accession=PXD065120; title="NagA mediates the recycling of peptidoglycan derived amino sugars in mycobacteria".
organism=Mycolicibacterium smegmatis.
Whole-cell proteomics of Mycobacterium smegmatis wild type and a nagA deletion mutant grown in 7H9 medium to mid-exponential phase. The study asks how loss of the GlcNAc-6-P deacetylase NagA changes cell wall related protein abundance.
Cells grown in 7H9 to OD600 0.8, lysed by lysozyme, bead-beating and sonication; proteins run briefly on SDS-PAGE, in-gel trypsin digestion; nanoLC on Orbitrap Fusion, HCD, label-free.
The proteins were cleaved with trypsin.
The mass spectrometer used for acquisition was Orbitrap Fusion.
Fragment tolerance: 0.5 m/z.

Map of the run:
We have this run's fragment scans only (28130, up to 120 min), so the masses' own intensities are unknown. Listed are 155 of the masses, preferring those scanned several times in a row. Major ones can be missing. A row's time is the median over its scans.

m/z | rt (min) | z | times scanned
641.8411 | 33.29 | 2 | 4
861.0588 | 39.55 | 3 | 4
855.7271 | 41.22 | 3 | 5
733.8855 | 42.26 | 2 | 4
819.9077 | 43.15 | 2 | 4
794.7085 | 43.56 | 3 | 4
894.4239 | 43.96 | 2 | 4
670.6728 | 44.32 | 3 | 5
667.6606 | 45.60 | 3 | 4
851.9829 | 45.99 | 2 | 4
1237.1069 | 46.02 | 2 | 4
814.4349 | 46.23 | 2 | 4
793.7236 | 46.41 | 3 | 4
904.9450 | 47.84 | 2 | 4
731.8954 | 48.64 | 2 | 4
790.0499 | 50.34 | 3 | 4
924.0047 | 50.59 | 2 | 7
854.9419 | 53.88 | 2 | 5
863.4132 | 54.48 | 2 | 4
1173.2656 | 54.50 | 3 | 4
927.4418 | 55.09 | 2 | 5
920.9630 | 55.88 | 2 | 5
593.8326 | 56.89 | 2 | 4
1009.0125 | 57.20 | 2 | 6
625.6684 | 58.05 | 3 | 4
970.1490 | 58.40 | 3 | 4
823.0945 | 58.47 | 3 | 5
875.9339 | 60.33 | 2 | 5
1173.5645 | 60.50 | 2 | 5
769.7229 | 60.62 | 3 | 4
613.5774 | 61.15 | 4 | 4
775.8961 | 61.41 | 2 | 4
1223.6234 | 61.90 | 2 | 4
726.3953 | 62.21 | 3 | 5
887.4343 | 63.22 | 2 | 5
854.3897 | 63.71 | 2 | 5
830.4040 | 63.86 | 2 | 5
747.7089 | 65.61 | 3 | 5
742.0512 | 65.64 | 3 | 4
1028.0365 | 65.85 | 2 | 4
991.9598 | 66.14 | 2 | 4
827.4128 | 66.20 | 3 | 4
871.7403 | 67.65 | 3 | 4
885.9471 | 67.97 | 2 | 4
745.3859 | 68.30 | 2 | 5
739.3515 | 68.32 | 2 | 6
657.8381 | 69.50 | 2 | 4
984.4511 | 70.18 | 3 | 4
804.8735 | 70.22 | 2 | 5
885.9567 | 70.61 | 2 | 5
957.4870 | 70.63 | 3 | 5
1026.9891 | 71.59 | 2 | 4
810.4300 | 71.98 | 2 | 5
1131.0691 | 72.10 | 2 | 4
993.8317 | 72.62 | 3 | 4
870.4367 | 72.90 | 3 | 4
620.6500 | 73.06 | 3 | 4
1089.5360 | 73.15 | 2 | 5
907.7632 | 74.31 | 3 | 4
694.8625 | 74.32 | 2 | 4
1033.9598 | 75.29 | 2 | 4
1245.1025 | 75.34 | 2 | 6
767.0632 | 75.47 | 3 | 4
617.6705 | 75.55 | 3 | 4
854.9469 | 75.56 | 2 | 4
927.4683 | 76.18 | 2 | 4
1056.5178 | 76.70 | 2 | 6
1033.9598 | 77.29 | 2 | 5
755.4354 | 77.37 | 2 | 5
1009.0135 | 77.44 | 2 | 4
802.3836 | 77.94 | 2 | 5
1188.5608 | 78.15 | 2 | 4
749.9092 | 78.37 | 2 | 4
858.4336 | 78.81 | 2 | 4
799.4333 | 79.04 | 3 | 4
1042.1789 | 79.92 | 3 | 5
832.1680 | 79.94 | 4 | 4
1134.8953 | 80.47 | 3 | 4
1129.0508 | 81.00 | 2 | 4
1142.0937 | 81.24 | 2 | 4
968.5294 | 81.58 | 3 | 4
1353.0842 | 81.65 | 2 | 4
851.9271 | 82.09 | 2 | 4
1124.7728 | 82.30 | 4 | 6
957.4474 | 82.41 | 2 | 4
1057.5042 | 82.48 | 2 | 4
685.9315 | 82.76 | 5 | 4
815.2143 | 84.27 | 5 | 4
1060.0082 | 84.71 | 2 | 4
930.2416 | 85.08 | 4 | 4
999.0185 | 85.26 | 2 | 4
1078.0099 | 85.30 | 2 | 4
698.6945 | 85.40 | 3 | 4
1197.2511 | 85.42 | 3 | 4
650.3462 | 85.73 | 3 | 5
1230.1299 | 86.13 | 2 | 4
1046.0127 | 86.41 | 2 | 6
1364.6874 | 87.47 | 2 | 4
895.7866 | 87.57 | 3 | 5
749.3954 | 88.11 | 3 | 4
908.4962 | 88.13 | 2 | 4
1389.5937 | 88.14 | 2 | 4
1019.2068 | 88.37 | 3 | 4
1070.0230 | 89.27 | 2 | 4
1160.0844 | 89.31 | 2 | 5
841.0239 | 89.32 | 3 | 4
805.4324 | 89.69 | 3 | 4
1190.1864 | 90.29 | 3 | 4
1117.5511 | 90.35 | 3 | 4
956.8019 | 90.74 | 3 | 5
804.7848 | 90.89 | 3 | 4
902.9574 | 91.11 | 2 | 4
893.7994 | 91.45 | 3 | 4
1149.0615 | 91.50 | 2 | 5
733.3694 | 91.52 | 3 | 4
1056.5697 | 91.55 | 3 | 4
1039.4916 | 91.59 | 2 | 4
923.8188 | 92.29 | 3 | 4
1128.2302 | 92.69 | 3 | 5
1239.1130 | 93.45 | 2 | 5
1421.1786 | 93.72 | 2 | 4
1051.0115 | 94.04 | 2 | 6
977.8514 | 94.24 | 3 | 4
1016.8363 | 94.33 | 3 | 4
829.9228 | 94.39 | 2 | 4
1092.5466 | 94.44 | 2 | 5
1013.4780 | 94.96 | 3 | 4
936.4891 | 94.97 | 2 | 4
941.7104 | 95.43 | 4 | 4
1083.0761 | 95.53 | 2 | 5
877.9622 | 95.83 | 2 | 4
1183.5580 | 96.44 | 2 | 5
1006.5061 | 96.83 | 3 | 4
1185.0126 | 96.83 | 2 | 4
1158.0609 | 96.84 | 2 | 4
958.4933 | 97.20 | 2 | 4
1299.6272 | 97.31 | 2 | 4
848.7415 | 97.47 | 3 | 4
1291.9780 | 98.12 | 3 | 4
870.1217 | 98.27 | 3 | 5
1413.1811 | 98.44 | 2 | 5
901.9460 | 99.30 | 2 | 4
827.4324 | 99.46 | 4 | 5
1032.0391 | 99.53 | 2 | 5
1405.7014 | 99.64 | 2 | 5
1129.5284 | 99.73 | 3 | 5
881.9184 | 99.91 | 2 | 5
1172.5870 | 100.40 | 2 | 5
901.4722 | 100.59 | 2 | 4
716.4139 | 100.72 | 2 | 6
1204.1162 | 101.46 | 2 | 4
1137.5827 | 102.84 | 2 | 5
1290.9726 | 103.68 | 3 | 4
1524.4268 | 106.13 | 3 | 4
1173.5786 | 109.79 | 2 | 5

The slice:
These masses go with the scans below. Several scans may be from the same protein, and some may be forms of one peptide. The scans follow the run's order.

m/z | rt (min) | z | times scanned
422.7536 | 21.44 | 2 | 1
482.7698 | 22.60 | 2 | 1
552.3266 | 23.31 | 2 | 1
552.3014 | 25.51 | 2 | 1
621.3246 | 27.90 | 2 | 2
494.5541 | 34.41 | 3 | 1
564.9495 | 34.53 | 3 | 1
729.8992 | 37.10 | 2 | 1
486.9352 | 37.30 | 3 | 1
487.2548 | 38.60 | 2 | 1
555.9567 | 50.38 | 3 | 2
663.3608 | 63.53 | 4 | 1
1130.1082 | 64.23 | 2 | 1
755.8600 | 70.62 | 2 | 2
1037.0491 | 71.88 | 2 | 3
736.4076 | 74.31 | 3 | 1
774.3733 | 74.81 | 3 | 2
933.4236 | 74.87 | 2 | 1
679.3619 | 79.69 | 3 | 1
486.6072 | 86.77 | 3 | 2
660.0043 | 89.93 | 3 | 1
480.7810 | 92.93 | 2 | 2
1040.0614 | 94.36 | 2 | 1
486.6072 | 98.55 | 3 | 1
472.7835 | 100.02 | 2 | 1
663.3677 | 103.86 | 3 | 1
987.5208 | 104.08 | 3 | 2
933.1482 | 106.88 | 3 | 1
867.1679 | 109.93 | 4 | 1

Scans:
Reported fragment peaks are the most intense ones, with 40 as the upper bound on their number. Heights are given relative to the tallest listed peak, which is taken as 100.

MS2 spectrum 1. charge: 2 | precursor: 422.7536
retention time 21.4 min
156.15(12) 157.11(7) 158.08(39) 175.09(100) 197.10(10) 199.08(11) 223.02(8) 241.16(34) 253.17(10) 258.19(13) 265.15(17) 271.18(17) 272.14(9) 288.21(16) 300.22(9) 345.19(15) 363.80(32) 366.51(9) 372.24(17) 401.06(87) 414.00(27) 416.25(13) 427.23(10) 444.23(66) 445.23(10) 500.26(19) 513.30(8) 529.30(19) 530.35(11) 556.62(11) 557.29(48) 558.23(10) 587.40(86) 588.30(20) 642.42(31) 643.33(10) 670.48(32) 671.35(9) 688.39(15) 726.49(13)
Proposed sequence: TRGEILR, 0.99
What each peak is: y1 at 175.09; y2 at 288.21; y4 at 530.35; y5 at 587.40; y6++ at 372.24; b2 at 258.19; b4 at 444.23; b5 at 557.29; b6 at 670.48; y2-NH3 at 271.18; y4-NH3 at 513.30; b2-NH3 at 241.16; b4-NH3 at 427.23; a4 at 416.25; a5 at 529.30; parent-H2O++ at 414.00; b4 isotope at 445.23; b5 isotope at 558.23; y5 isotope at 588.30; b6 isotope at 671.35

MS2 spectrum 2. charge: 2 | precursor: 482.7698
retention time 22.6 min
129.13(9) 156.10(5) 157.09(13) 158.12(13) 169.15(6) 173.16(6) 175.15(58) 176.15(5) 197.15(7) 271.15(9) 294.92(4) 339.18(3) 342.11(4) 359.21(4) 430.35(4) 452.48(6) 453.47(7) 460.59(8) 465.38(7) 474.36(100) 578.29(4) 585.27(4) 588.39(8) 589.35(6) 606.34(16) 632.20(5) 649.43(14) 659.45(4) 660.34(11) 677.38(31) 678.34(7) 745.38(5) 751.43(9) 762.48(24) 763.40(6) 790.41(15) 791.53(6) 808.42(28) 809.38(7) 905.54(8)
Proposed sequence: RGYGTAALR, 0.99
What each peak is: y1 at 175.15; y4 at 430.35; y7 at 751.43; y8 at 808.42; b6 at 606.34; b7 at 677.38; b8 at 790.41; y1-H2O at 157.09; y1-NH3 at 158.12; y2-NH3 at 271.15; b2-NH3 at 197.15; b7-H2O at 659.45; b7-NH3 at 660.34; a1 at 129.13; a6 at 578.29; a7 at 649.43; a8 at 762.48; b7 isotope at 678.34; b8 isotope at 791.53; y8 isotope at 809.38

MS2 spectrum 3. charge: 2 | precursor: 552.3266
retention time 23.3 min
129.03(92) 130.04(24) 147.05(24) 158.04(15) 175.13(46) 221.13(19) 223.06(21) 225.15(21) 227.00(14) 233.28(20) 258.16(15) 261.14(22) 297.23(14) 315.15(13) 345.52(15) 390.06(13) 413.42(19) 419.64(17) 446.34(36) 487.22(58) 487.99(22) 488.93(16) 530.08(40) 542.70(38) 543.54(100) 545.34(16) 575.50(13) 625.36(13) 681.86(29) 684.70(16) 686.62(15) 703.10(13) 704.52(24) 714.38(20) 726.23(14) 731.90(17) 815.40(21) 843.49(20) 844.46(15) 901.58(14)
Proposed sequence: LLFDNQLIK, 0.50
What each peak is: y1 at 147.05; b2 at 227.00; y1-H2O at 129.03; b6-NH3 at 714.38; parent-H2O++ at 543.54

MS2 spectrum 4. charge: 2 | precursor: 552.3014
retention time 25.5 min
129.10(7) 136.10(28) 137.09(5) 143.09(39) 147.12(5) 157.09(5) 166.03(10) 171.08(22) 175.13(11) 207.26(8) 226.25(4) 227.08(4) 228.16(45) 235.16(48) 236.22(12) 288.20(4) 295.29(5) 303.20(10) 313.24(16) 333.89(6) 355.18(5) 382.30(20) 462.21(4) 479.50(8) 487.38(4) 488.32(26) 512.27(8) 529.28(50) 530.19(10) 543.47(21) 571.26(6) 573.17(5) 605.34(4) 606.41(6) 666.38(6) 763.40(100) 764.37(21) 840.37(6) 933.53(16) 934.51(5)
Proposed sequence: AVGIPHPEQR, 0.99
What each peak is: y1 at 175.13; y2 at 303.20; y4 at 529.28; y5 at 666.38; y5++ at 333.89; y6 at 763.40; y6++ at 382.30; y8 at 933.53; b2 at 171.08; b3 at 228.16; b6++ at 288.20; y1-H2O at 157.09; y4-NH3 at 512.27; a2 at 143.09; a4 at 313.24; parent-H2O++ at 543.47; y4 isotope at 530.19; y6 isotope at 764.37; y8 isotope at 934.51

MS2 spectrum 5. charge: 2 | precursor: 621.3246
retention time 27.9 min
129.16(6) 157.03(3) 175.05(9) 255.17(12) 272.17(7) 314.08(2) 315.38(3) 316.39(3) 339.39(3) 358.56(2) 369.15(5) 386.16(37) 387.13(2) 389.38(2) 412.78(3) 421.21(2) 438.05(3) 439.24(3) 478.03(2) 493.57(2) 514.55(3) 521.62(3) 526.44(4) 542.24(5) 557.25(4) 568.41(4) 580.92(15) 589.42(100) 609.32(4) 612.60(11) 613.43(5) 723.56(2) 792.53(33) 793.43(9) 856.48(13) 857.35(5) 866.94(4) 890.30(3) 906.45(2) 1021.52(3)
Proposed sequence: RNDPM(ox)VQIPR, 0.99
What each peak is: y1 at 175.05; y2 at 272.17; y7 at 856.48; b3 at 386.16; b7 at 857.35; y1-H2O at 157.03; y2-NH3 at 255.17; b3-NH3 at 369.15; a1 at 129.16; parent-H2O++ at 612.60; b3 isotope at 387.13

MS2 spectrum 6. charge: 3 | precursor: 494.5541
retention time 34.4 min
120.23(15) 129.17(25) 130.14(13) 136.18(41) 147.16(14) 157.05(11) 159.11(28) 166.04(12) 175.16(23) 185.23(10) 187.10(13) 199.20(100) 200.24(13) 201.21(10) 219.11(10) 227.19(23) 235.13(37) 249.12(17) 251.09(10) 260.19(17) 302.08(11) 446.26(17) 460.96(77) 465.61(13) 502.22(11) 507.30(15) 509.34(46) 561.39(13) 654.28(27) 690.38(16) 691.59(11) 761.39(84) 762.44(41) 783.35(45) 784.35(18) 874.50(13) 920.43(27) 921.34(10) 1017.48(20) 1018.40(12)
Proposed sequence: VSDYPHEFSGGMR, 0.99
What each peak is: y1 at 175.16; y5 at 507.30; y7 at 783.35; y8 at 920.43; y8++ at 460.96; y9 at 1017.48; y9++ at 509.34; b2 at 187.10; b3 at 302.08; y1-H2O at 157.05; a2 at 159.11; y6 or b12++ at 654.28; imm F at 120.23; imm Y at 136.18; y7 isotope at 784.35; y8 isotope at 921.34; y9 isotope at 1018.40

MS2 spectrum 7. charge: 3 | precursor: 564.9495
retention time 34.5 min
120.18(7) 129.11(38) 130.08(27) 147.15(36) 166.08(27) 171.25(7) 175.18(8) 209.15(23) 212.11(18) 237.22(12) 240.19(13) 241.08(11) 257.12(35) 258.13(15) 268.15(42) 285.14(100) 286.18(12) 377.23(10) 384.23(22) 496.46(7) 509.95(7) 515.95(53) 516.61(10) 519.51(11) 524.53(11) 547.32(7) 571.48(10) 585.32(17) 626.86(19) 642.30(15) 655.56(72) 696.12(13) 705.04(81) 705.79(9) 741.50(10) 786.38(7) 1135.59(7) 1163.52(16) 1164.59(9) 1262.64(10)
Proposed sequence: FHVANSVREEFTEK, 0.90
What each peak is: y1 at 147.15; y3 at 377.23; y4 at 524.53; y8++ at 519.51; y11++ at 655.56; y12++ at 705.04; y13+++ at 515.95; b2 at 285.14; b3 at 384.23; b10++ at 585.32; y1-H2O at 129.11; y12-H2O++ at 696.12; a2 at 257.12

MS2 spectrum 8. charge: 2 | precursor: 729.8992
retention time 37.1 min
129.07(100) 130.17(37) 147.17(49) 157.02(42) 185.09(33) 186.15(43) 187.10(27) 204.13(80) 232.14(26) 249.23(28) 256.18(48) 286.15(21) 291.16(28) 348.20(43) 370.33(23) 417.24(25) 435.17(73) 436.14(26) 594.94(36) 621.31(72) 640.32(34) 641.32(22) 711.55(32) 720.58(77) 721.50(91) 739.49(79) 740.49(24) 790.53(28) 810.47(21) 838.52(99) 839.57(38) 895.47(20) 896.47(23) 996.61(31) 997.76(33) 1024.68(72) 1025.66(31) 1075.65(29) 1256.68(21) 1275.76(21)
Proposed sequence: RGEILAVVGESGSGK, 0.99
What each peak is: y1 at 147.17; y2 at 204.13; y3 at 291.16; y4 at 348.20; y5 at 435.17; y7 at 621.31; b6 at 640.32; b7 at 739.49; b7++ at 370.33; b8 at 838.52; b9 at 895.47; b10 at 1024.68; y5-H2O at 417.24; a8 at 810.47; a1 or y1-H2O at 129.07; a2 or y2-H2O at 186.15; y5 isotope at 436.14; b7 isotope at 740.49; b8 isotope at 839.57; b10 isotope at 1025.66

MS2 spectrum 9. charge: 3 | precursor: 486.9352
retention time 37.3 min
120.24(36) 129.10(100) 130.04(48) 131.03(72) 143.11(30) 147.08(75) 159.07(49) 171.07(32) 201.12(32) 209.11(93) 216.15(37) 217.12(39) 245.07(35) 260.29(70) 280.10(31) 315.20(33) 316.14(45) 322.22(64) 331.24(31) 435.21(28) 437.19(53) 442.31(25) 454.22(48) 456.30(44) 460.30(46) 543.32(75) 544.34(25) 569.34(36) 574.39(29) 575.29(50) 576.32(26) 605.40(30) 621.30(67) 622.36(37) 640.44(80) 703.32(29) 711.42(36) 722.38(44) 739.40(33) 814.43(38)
The same neutral mass as scan 8, in a different charge state and at about the same time. The peaks in common include that scan's b6, b7, y1, y5 and y7.
Proposed sequence: RGEILAVVGESGSGK, 0.99
What each peak is: y1 at 147.08; y5 at 435.21; y7 at 621.30; b4 at 456.30; b5 at 569.34; b6 at 640.44; b7 at 739.40; y8-NH3 at 703.32; a3 at 315.20; a1 or y1-H2O at 129.10

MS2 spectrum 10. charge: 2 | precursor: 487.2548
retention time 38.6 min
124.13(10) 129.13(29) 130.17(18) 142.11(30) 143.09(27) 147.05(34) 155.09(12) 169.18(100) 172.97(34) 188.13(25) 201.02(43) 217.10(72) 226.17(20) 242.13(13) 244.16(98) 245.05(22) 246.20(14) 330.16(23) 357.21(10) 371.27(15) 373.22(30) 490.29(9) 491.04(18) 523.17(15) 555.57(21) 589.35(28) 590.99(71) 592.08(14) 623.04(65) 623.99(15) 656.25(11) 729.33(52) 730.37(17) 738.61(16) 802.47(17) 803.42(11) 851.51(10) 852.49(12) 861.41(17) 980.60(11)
Proposed sequence: LMDEAGLPK, 0.99
What each peak is: y1 at 147.05; y2 at 244.16; y3 at 357.21; y7 at 729.33; b2 at 245.05; y1-H2O at 129.13; y2-H2O at 226.17; a2 at 217.10

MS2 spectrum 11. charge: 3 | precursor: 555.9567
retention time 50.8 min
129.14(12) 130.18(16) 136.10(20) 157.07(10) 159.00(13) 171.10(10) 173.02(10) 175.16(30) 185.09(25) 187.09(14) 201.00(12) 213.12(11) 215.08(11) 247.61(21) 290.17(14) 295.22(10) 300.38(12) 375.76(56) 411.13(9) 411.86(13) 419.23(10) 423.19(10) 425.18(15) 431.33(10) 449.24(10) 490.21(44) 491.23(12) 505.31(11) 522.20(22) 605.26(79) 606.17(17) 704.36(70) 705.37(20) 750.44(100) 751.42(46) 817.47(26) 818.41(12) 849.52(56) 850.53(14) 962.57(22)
Proposed sequence: RHEVLDVIVDAEDR, 0.99
What each peak is: y1 at 175.16; y2 at 290.17; y3 at 419.23; y4 at 490.21; y5 at 605.26; y6 at 704.36; y7 at 817.47; b3 at 423.19; b6 at 750.44; b6++ at 375.76; b7 at 849.52; b7++ at 425.18; b8 at 962.57; y1-H2O at 157.07; b4-NH3 at 505.31; a1 at 129.14; b4 or b9-H2O++ at 522.20; y4 isotope at 491.23; y5 isotope at 606.17; y6 isotope at 705.37; b6 isotope at 751.42; y7 isotope at 818.41; b7 isotope at 850.53

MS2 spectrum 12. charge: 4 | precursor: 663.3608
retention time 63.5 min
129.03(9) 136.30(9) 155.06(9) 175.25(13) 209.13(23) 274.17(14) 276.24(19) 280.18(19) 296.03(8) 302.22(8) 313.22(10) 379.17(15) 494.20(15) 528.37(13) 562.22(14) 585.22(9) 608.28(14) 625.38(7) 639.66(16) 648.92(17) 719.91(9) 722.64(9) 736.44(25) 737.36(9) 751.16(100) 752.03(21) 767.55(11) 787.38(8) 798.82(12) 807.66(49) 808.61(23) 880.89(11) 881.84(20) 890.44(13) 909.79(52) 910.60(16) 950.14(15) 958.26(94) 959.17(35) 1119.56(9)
Proposed sequence: AHAVDNQPGFLGFQLLRPVKGETR, 0.99
What each peak is: y1 at 175.25; y2 at 276.24; y5++ at 296.03; y9++ at 528.37; y10++ at 585.22; y12++ at 722.64; y13++ at 751.16; y14++ at 807.66; y15++ at 880.89; y16++ at 909.79; y17++ at 958.26; y19+++ at 719.91; b2 at 209.13; b3 at 280.18; b4 at 379.17; b5 at 494.20; b6 at 608.28; b7 at 736.44; b9 at 890.44; y11++ or b18-H2O+++ at 648.92; b15++ or y14-H2O++ at 798.82; b7 isotope at 737.36

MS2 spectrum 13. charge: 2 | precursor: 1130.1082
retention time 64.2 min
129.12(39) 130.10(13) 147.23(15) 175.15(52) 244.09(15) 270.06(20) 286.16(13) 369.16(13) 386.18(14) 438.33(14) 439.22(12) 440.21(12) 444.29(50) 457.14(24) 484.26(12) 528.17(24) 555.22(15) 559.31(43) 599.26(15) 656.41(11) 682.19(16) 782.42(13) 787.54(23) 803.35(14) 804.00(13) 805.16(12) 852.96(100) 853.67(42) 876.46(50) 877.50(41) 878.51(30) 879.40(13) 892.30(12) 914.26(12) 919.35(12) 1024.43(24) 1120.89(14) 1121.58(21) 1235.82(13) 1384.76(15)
Proposed sequence: AVVVADVPGAQPRPDLDDAVVR, 0.90
What each peak is: y1 at 175.15; y4 at 444.29; y5 at 559.31; y7 at 787.54; y15++ at 803.35; y16++ at 852.96; b3 at 270.06; b4 at 369.16; b6 at 555.22; y6-H2O at 656.41; parent-H2O++ at 1120.89

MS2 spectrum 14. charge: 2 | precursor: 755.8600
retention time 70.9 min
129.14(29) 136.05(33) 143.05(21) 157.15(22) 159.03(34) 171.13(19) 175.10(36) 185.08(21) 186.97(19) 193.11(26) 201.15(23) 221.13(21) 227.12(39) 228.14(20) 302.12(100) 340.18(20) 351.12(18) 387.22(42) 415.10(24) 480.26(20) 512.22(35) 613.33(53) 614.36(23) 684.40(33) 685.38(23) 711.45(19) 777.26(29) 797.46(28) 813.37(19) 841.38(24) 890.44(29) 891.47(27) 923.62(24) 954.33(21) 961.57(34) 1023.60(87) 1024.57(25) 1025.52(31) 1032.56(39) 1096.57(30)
Proposed sequence: ADDIAALM(ox)TLEM(ox)GK, 0.99
What each peak is: y3 at 351.12; y4 at 480.26; y7 at 841.38; y8 at 954.33; y9 at 1025.52; y10 at 1096.57; b2 at 186.97; b3 at 302.12; b4 at 415.10; y1-H2O at 129.14; y13-H2O++ at 711.45; a2 at 159.03; a4 at 387.22; a9 at 890.44

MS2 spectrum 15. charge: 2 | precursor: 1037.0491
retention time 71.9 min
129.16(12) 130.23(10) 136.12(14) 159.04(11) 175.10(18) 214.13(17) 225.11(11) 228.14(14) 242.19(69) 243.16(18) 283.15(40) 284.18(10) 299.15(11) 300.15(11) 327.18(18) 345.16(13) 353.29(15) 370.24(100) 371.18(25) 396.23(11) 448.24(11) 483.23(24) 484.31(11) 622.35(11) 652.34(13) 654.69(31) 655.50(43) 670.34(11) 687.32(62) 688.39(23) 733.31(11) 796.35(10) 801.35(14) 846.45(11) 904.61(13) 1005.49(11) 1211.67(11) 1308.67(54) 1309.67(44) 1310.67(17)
Proposed sequence: LQQIPGQPPSLLNPPTGC(cam)R, 0.90
What each peak is: y1 at 175.10; y6 at 687.32; y7 at 801.35; y11 at 1211.67; y12 at 1308.67; y12++ at 654.69; b2 at 242.19; b3 at 370.24; b4 at 483.23; y6-NH3 at 670.34; b2-NH3 at 225.11; b3-NH3 at 353.29; a2 at 214.13; b3 isotope at 371.18; y6 isotope at 688.39; y12 isotope at 1309.67

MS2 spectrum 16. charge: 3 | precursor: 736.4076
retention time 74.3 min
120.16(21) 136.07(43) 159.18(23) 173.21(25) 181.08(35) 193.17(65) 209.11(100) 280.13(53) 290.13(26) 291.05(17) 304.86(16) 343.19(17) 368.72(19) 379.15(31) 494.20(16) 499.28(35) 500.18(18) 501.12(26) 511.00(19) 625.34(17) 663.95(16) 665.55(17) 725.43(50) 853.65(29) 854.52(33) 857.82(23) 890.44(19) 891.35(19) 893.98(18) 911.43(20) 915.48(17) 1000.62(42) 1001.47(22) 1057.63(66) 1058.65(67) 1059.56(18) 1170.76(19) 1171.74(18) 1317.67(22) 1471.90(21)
Against scan 12, the neutral mass is about 443.21 Da lighter. Recurring here: that scan's b2, b3, b4, b5 and b9. Shifted by that mass, divided by the ion's charge: that scan's y12++ to 501.12 (y8++ here).
Proposed sequence: AHAVDNQPGFLGFQLLRPVK, 0.99
What each peak is: y3 at 343.19; y4 at 499.28; y6 at 725.43; y7 at 853.65; y8 at 1000.62; y8++ at 501.12; y9 at 1057.63; y10 at 1170.76; y11 at 1317.67; y13 at 1471.90; y15++ at 857.82; y16++ at 915.48; b2 at 209.11; b3 at 280.13; b4 at 379.15; b5 at 494.20; b6++ at 304.86; b7++ at 368.72; b9 at 890.44; a2 at 181.08; imm F at 120.16; y8 isotope at 1001.47

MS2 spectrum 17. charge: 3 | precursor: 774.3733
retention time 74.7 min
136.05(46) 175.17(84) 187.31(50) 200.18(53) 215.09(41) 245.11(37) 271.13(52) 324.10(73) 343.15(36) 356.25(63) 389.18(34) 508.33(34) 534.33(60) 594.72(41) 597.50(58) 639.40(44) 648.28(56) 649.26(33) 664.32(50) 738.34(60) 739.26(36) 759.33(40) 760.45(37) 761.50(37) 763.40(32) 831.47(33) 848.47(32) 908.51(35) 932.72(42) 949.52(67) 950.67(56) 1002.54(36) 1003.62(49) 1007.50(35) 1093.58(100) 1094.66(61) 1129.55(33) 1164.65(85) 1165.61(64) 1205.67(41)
Proposed sequence: GEHIAMVFQDPM(ox)TSLNPVYR, 0.99
What each peak is: y1 at 175.17; y4 at 534.33; y5 at 648.28; y6 at 761.50; y7 at 848.47; y8 at 949.52; y10++ at 597.50; b3 at 324.10; b5 at 508.33; b6 at 639.40; b7 at 738.34; imm Y at 136.05; b7 isotope at 739.26

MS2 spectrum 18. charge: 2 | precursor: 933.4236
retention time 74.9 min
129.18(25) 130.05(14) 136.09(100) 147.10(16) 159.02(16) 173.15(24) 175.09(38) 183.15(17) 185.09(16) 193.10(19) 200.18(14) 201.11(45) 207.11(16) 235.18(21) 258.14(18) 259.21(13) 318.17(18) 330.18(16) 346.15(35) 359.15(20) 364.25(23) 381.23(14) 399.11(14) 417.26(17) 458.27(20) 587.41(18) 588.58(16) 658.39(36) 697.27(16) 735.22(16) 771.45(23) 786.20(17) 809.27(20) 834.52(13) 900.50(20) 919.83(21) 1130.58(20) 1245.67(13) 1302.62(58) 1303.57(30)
Proposed sequence: EAYAEGDDDELAEVALR, 0.99
What each peak is: y1 at 175.09; y3 at 359.15; y4 at 458.27; y5 at 587.41; y6 at 658.39; y7 at 771.45; y8 at 900.50; y10 at 1130.58; y11 at 1245.67; y12 at 1302.62; b2 at 201.11; b3 at 364.25; b2-H2O at 183.15; b3-H2O at 346.15; b4-H2O at 417.26; a2 at 173.15; imm Y at 136.09; y12 isotope at 1303.57

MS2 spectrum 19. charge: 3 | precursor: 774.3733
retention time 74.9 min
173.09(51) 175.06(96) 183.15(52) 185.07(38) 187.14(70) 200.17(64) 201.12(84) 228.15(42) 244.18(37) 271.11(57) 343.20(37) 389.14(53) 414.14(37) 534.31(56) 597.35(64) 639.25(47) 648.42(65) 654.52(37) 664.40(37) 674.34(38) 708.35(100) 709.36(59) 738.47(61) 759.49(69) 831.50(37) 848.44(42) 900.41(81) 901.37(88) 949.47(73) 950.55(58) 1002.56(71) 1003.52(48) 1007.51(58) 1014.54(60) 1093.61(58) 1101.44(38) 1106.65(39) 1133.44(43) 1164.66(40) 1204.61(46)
Same precursor as scan 17 and at about the same time. The peaks in common include that scan's b6, b7, y1, y4, y5, y7, y8 and y10++.
Proposed sequence: GEHIAMVFQDPM(ox)TSLNPVYR, 0.98
What each peak is: y1 at 175.06; y4 at 534.31; y5 at 648.42; y7 at 848.44; y8 at 949.47; y10++ at 597.35; b2 at 187.14; b6 at 639.25; b7 at 738.47

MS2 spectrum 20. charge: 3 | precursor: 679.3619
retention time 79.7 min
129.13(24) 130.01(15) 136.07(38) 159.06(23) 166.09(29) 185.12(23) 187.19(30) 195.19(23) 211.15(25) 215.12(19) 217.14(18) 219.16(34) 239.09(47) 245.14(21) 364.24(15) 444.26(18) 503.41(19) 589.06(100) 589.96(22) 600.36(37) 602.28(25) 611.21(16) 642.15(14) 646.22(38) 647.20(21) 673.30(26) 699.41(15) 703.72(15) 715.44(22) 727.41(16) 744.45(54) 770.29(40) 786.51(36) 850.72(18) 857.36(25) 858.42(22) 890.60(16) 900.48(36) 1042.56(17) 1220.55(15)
Proposed sequence: FAVLAAGWPEHIPGTTVNR, 0.99
What each peak is: y4++ at 245.14; y7 at 744.45; y8 at 857.36; y11 at 1220.55; y11++ at 611.21; y12++ at 703.72; b2 at 219.16; b10 at 1042.56; y7-NH3 at 727.41; y17-H2O++ at 900.48; parent-H2O+++ at 673.30; imm W at 159.06

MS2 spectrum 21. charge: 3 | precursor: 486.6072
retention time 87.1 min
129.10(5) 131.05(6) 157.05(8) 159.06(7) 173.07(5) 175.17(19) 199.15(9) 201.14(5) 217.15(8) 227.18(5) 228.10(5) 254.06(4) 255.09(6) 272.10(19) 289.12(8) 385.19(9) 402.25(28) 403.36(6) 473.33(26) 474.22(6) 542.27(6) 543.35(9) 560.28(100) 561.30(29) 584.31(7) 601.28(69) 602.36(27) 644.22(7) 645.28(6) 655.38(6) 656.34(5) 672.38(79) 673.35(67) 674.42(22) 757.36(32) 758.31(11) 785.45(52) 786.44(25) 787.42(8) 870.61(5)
Proposed sequence: RDITDALLSALNR, 0.99
What each peak is: y1 at 175.17; y2 at 289.12; y3 at 402.25; y4 at 473.33; y5 at 560.28; b2 at 272.10; b5 at 601.28; b6 at 672.38; b7 at 785.45; y1-H2O at 157.05; y5-H2O at 542.27; y5-NH3 at 543.35; b2-H2O at 254.06; b2-NH3 at 255.09; b5-NH3 at 584.31; a1 at 129.10; y3 isotope at 403.36; y4 isotope at 474.22; y5 isotope at 561.30; b5 isotope at 602.36

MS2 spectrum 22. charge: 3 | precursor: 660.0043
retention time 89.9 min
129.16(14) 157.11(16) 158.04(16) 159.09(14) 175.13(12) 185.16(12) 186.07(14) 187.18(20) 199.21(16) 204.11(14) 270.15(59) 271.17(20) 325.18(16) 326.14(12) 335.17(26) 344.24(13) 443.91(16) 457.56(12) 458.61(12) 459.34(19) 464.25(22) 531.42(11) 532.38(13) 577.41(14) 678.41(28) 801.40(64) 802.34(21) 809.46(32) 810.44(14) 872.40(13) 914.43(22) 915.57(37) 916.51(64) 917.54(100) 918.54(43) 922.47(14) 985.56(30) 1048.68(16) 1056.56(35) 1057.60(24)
Proposed sequence: ITERADDIAALMTLEMGK, 0.99
What each peak is: y2 at 204.11; y3 at 335.17; y4 at 464.25; y5 at 577.41; y6 at 678.41; y7 at 809.46; y8 at 922.47; b3 at 344.24; b7 at 801.40; b8 at 914.43; b9 at 985.56; b10 at 1056.56; b17++ at 916.51; y1-H2O at 129.16; y2-H2O at 186.07; a2 or y2-NH3 at 187.18; b7 isotope at 802.34; y7 isotope at 810.44; b10 isotope at 1057.60

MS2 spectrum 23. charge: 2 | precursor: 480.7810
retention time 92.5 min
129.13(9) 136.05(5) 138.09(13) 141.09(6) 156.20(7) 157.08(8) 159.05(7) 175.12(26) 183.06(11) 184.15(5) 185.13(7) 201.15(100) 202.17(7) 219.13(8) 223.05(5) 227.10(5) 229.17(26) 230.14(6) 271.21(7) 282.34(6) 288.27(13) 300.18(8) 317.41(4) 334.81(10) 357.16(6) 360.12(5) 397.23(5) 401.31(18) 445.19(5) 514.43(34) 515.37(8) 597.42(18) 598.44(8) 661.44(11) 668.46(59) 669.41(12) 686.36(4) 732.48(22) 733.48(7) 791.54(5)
Proposed sequence: DLAM(ox)LLLR, 0.99
What each peak is: y1 at 175.12; y2 at 288.27; y3 at 401.31; y4 at 514.43; y5 at 661.44; y6 at 732.48; b2 at 229.17; b3 at 300.18; y1-H2O at 157.08; y2-NH3 at 271.21; a2 at 201.15; y4 isotope at 515.37; y6 isotope at 733.48

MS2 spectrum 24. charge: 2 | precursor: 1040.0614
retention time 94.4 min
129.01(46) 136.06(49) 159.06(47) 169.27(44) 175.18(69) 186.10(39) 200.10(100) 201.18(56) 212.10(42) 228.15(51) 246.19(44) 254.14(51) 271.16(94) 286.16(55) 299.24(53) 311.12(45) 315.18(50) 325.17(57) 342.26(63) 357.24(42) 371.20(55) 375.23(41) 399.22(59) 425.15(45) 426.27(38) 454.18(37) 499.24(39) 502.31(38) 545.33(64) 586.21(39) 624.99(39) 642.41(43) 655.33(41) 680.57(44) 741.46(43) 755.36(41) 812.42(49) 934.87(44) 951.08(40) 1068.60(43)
Proposed sequence: AGAVAGADPVLMLTGPIPATEK, 0.90
What each peak is: y5 at 545.33; y7 at 755.36; y8 at 812.42; b2 at 129.01; b3 at 200.10; b4 at 299.24

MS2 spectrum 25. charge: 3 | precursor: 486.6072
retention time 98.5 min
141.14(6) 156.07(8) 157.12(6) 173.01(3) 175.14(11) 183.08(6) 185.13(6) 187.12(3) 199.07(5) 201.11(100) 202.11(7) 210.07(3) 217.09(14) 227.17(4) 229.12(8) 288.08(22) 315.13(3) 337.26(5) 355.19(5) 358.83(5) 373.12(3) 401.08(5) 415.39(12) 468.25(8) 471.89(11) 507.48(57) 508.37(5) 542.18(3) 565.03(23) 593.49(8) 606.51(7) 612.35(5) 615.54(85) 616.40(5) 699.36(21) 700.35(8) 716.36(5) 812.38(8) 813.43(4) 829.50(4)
Proposed sequence: DITDALLSALNRR, 0.99
What each peak is: y1 at 175.14; y6 at 716.36; y6++ at 358.83; y8++ at 471.89; y10++ at 565.03; y11++ at 615.54; b2 at 229.12; y5-NH3 at 612.35; y6-NH3 at 699.36; y7-NH3 at 812.38; a2 at 201.11; y7++ or b8++ at 415.39; y9++ or b10++ at 507.48; y6-NH3 isotope at 700.35; y7-NH3 isotope at 813.43

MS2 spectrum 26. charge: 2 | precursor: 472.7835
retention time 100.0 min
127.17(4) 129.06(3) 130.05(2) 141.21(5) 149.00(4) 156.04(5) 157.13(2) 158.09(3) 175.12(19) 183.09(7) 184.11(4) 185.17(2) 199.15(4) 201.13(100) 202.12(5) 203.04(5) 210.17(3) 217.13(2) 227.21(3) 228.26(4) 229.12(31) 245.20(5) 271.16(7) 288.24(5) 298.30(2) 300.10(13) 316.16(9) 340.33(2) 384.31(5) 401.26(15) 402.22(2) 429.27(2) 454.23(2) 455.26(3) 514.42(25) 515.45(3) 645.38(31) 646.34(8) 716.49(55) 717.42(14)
Compared with scan 23, this peptide measures about 16.00 Da lighter. Shared peaks include scan 23's b2, b3, y1, y2, y3 and y4. Moved by the same mass: scan 23's y5 to 645.38, y6 to 716.49.
Proposed sequence: DLAMLLLR, 0.99
What each peak is: y1 at 175.12; y2 at 288.24; y3 at 401.26; y4 at 514.42; y5 at 645.38; y6 at 716.49; b2 at 229.12; b3 at 300.10; y1-NH3 at 158.09; y2-NH3 at 271.16; y3-NH3 at 384.31; a2 at 201.13; y3 isotope at 402.22; y4 isotope at 515.45; y5 isotope at 646.34; y6 isotope at 717.42

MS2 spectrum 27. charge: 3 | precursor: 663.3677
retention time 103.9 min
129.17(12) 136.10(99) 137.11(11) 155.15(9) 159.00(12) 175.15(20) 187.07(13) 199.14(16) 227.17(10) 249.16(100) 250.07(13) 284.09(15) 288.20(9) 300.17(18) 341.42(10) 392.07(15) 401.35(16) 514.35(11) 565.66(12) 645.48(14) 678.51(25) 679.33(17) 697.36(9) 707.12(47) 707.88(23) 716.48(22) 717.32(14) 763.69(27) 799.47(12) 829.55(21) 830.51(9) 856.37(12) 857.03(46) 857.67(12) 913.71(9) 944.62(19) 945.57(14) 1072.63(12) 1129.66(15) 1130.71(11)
Relative to scan 26, this peptide measures about 1043.53 Da heavier. The peaks in common include scan 26's y1, y2, y3, y4, y5 and y6.
Proposed sequence: YIDALGPEGKDLAMLLLR, 0.99
What each peak is: y1 at 175.15; y2 at 288.20; y3 at 401.35; y4 at 514.35; y5 at 645.48; y6 at 716.48; y7 at 829.55; y8 at 944.62; y9 at 1072.63; y10 at 1129.66; y12++ at 678.51; y13++ at 707.12; y14++ at 763.69; y16++ at 856.37; b3 at 392.07; a2 at 249.16; imm Y at 136.10; y7 isotope at 830.51; y8 isotope at 945.57; y10 isotope at 1130.71

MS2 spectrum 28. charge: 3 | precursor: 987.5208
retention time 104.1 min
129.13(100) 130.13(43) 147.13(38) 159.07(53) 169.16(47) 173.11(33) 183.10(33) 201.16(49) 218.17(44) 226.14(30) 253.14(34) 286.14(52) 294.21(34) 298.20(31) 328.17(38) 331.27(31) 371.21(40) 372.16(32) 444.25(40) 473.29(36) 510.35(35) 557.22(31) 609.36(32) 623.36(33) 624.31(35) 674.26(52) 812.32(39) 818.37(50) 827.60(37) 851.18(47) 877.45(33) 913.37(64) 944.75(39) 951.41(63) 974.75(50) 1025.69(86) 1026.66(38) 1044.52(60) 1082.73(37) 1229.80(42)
Proposed sequence: MGPAFAAGC(cam)TMIVKPAQETPLTMLLLAK, 0.90
What each peak is: y1 at 147.13; y2 at 218.17; y3 at 331.27; y4 at 444.25; y11 at 1229.80; y15++ at 827.60; y16++ at 877.45; b3 at 286.14; y1-H2O at 129.13; b6-H2O or y5 at 557.22

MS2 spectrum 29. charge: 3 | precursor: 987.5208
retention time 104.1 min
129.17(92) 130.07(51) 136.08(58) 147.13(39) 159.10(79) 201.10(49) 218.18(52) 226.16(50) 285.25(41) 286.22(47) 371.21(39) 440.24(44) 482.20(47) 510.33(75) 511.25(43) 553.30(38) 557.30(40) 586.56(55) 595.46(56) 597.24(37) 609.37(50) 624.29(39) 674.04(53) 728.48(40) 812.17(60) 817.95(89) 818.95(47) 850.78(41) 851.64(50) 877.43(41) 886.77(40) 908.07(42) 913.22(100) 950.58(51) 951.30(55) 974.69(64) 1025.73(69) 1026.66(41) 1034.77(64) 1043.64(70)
Same precursor as scan 28 and at about the same time. Shared peaks include scan 28's b3, y1, y2 and y16++.
Proposed sequence: MGPAFAAGC(cam)TMIVKPAQETPLTMLLLAK, 0.60
What each peak is: y1 at 147.13; y2 at 218.18; y5 at 557.30; y16++ at 877.43; b3 at 286.22; y1-H2O at 129.17

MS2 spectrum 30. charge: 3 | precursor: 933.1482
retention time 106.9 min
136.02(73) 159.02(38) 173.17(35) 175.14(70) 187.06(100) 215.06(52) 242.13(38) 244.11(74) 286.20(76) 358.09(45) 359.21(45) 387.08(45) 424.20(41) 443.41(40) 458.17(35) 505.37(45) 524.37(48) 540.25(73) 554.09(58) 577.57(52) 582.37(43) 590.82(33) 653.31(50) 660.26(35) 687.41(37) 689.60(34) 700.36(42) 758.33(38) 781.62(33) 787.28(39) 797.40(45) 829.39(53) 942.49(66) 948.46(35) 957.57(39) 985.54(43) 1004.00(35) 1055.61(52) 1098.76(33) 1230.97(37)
Proposed sequence: DVAATGNAAIGLSMAGSAALILAAYHPDR, 0.90
What each peak is: y1 at 175.14; y3 at 387.08; y4 at 524.37; y5 at 687.41; y6 at 758.33; y7 at 829.39; y8 at 942.49; y9 at 1055.61; y19++ at 957.57; b2 at 215.06; b3 at 286.20; b5 at 458.17; b8 at 700.36; a2 at 187.06; imm Y at 136.02

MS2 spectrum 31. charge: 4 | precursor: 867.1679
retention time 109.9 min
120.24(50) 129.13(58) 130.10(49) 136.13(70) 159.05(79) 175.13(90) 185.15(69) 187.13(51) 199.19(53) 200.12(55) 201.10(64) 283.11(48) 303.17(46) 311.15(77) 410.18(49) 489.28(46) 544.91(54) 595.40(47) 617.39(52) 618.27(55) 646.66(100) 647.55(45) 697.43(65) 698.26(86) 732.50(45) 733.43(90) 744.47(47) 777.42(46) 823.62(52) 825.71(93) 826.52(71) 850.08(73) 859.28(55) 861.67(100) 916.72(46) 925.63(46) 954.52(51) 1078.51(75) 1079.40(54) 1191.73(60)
Proposed sequence: YFVVTQWESEEAFQAWATGPAIEAHKGEQR, 0.99
What each peak is: y1 at 175.13; y2 at 303.17; y4 at 489.28; y5 at 617.39; y8 at 954.52; y16++ at 861.67; y17++ at 925.63; b2 at 311.15; b3 at 410.18; a2 at 283.11; y15++ or y7 at 825.71; imm F at 120.24; imm Y at 136.13; imm W at 159.05

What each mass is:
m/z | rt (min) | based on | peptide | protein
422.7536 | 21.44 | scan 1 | TRGEILR | Succinate semialdehyde dehydrogenase (I7G7Z8)
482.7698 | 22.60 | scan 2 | RGYGTAALR | N-acetyltransferase domain-containing protein (A0R6I9)
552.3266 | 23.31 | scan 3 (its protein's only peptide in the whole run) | LLFDNQLIK (only a guess) | MCE-family protein Mce5D (I7FXM4), if the peptide is right (rests on one peptide)
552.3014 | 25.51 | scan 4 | AVGIPHPEQR | Oligopeptide/dipeptide ABC transporter, ATPase subunit (I7F683)
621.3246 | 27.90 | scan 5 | RNDPM(ox)VQIPR | fbpB
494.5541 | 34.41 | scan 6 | VSDYPHEFSGGMR | Oligopeptide/dipeptide ABC transporter, ATPase subunit (I7F683)
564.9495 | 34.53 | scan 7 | FHVANSVREEFTEK | Succinate semialdehyde dehydrogenase (I7G7Z8)
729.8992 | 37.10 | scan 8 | RGEILAVVGESGSGK | Oligopeptide/dipeptide ABC transporter, ATPase subunit (I7F683)
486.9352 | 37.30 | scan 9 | RGEILAVVGESGSGK | Oligopeptide/dipeptide ABC transporter, ATPase subunit (I7F683)
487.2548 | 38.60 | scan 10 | LMDEAGLPK | Succinate semialdehyde dehydrogenase (I7G7Z8)
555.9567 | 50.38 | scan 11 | RHEVLDVIVDAEDR | N-acetyltransferase domain-containing protein (A0R6I9)
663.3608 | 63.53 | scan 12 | AHAVDNQPGFLGFQLLRPVKGETR | Antibiotic biosynthesis monooxygenase (I7GFE7)
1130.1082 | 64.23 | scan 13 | AVVVADVPGAQPRPDLDDAVVR | Uncharacterized protein (I7G570)
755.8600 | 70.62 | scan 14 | ADDIAALM(ox)TLEM(ox)GK | Succinate semialdehyde dehydrogenase (I7G7Z8)
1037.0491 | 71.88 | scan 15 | LQQIPGQPPSLLNPPTGC(cam)R | Oligopeptide/dipeptide ABC transporter, ATPase subunit (I7F683)
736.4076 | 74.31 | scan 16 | AHAVDNQPGFLGFQLLRPVK | Antibiotic biosynthesis monooxygenase (I7GFE7)
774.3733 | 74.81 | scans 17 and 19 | GEHIAMVFQDPM(ox)TSLNPVYR | Oligopeptide/dipeptide ABC transporter, ATPase subunit (I7F683)
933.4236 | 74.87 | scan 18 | EAYAEGDDDELAEVALR | Uncharacterized protein (I7G570)
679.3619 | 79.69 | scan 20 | FAVLAAGWPEHIPGTTVNR | Acyl-CoA dehydrogenase (A0R1Q1)
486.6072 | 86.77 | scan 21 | RDITDALLSALNR | N-acetyltransferase domain-containing protein (A0R6I9)
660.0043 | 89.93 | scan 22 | ITERADDIAALMTLEMGK | Succinate semialdehyde dehydrogenase (I7G7Z8)
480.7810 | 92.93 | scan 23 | DLAM(ox)LLLR | MSMEG_5536
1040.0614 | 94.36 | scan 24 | AGAVAGADPVLMLTGPIPATEK | Acyl-CoA dehydrogenase (A0R1Q1)
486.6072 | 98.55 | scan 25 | DITDALLSALNRR | N-acetyltransferase domain-containing protein (A0R6I9)
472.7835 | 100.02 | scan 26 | DLAMLLLR | MSMEG_5536
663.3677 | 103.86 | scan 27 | YIDALGPEGKDLAMLLLR | MSMEG_5536
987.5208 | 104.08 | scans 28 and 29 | MGPAFAAGC(cam)TMIVKPAQETPLTMLLLAK | Succinate semialdehyde dehydrogenase (I7G7Z8)
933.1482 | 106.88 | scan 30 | DVAATGNAAIGLSMAGSAALILAAYHPDR | fbpB
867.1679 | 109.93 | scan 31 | YFVVTQWESEEAFQAWATGPAIEAHKGEQR | Antibiotic biosynthesis monooxygenase (I7GFE7)

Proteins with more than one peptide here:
- Scans 1, 7, 10, 14, 22 and 28: 6 peptides of Succinate semialdehyde dehydrogenase (MSMEI_5386, I7G7Z8). These scans cover residues 70-76, 82-99, 166-202 and 295-308 of its 482 residues. Scan 29 may belong here too.
- Scans 2, 11, 21 and 25: 4 peptides of N-acetyltransferase domain-containing protein (MSMEG_6565, A0R6I9). These scans cover residues 18-44 and 195-203 of its 229 residues.
- Scans 4, 6, 8, 9, 15, 17 and 19: 5 peptides of Oligopeptide/dipeptide ABC transporter, ATPase subunit (MSMEI_0624, I7F683). These scans cover residues 33-47, 89-108, 138-160 and 269-287 of its 328 residues.
- Scans 5 and 30: 2 peptides of Diacylglycerol acyltransferase/mycolyltransferase Ag85B (fbpB, A0QU51). These scans cover residues 154-182 and 232-241 of its 325 residues.
- Scans 12, 16 and 31: 3 peptides of Antibiotic biosynthesis monooxygenase (MSMEI_5928, I7GFE7). These scans cover residues 27-80 of its 105 residues.
- Scans 13 and 18: 2 peptides of Uncharacterized protein (MSMEI_1844, I7G570). These scans cover residues 37-53 and 76-97 of its 165 residues.
- Scans 20 and 24: 2 peptides of Acyl-CoA dehydrogenase (MSMEG_4833, A0R1Q1). These scans cover residues 69-87 and 266-287 of its 382 residues.
- Scans 23, 26 and 27: 2 peptides of Intracellular chorismate mutase (MSMEG_5536, A0R3N5). These scans cover residues 79-96 of its 104 residues.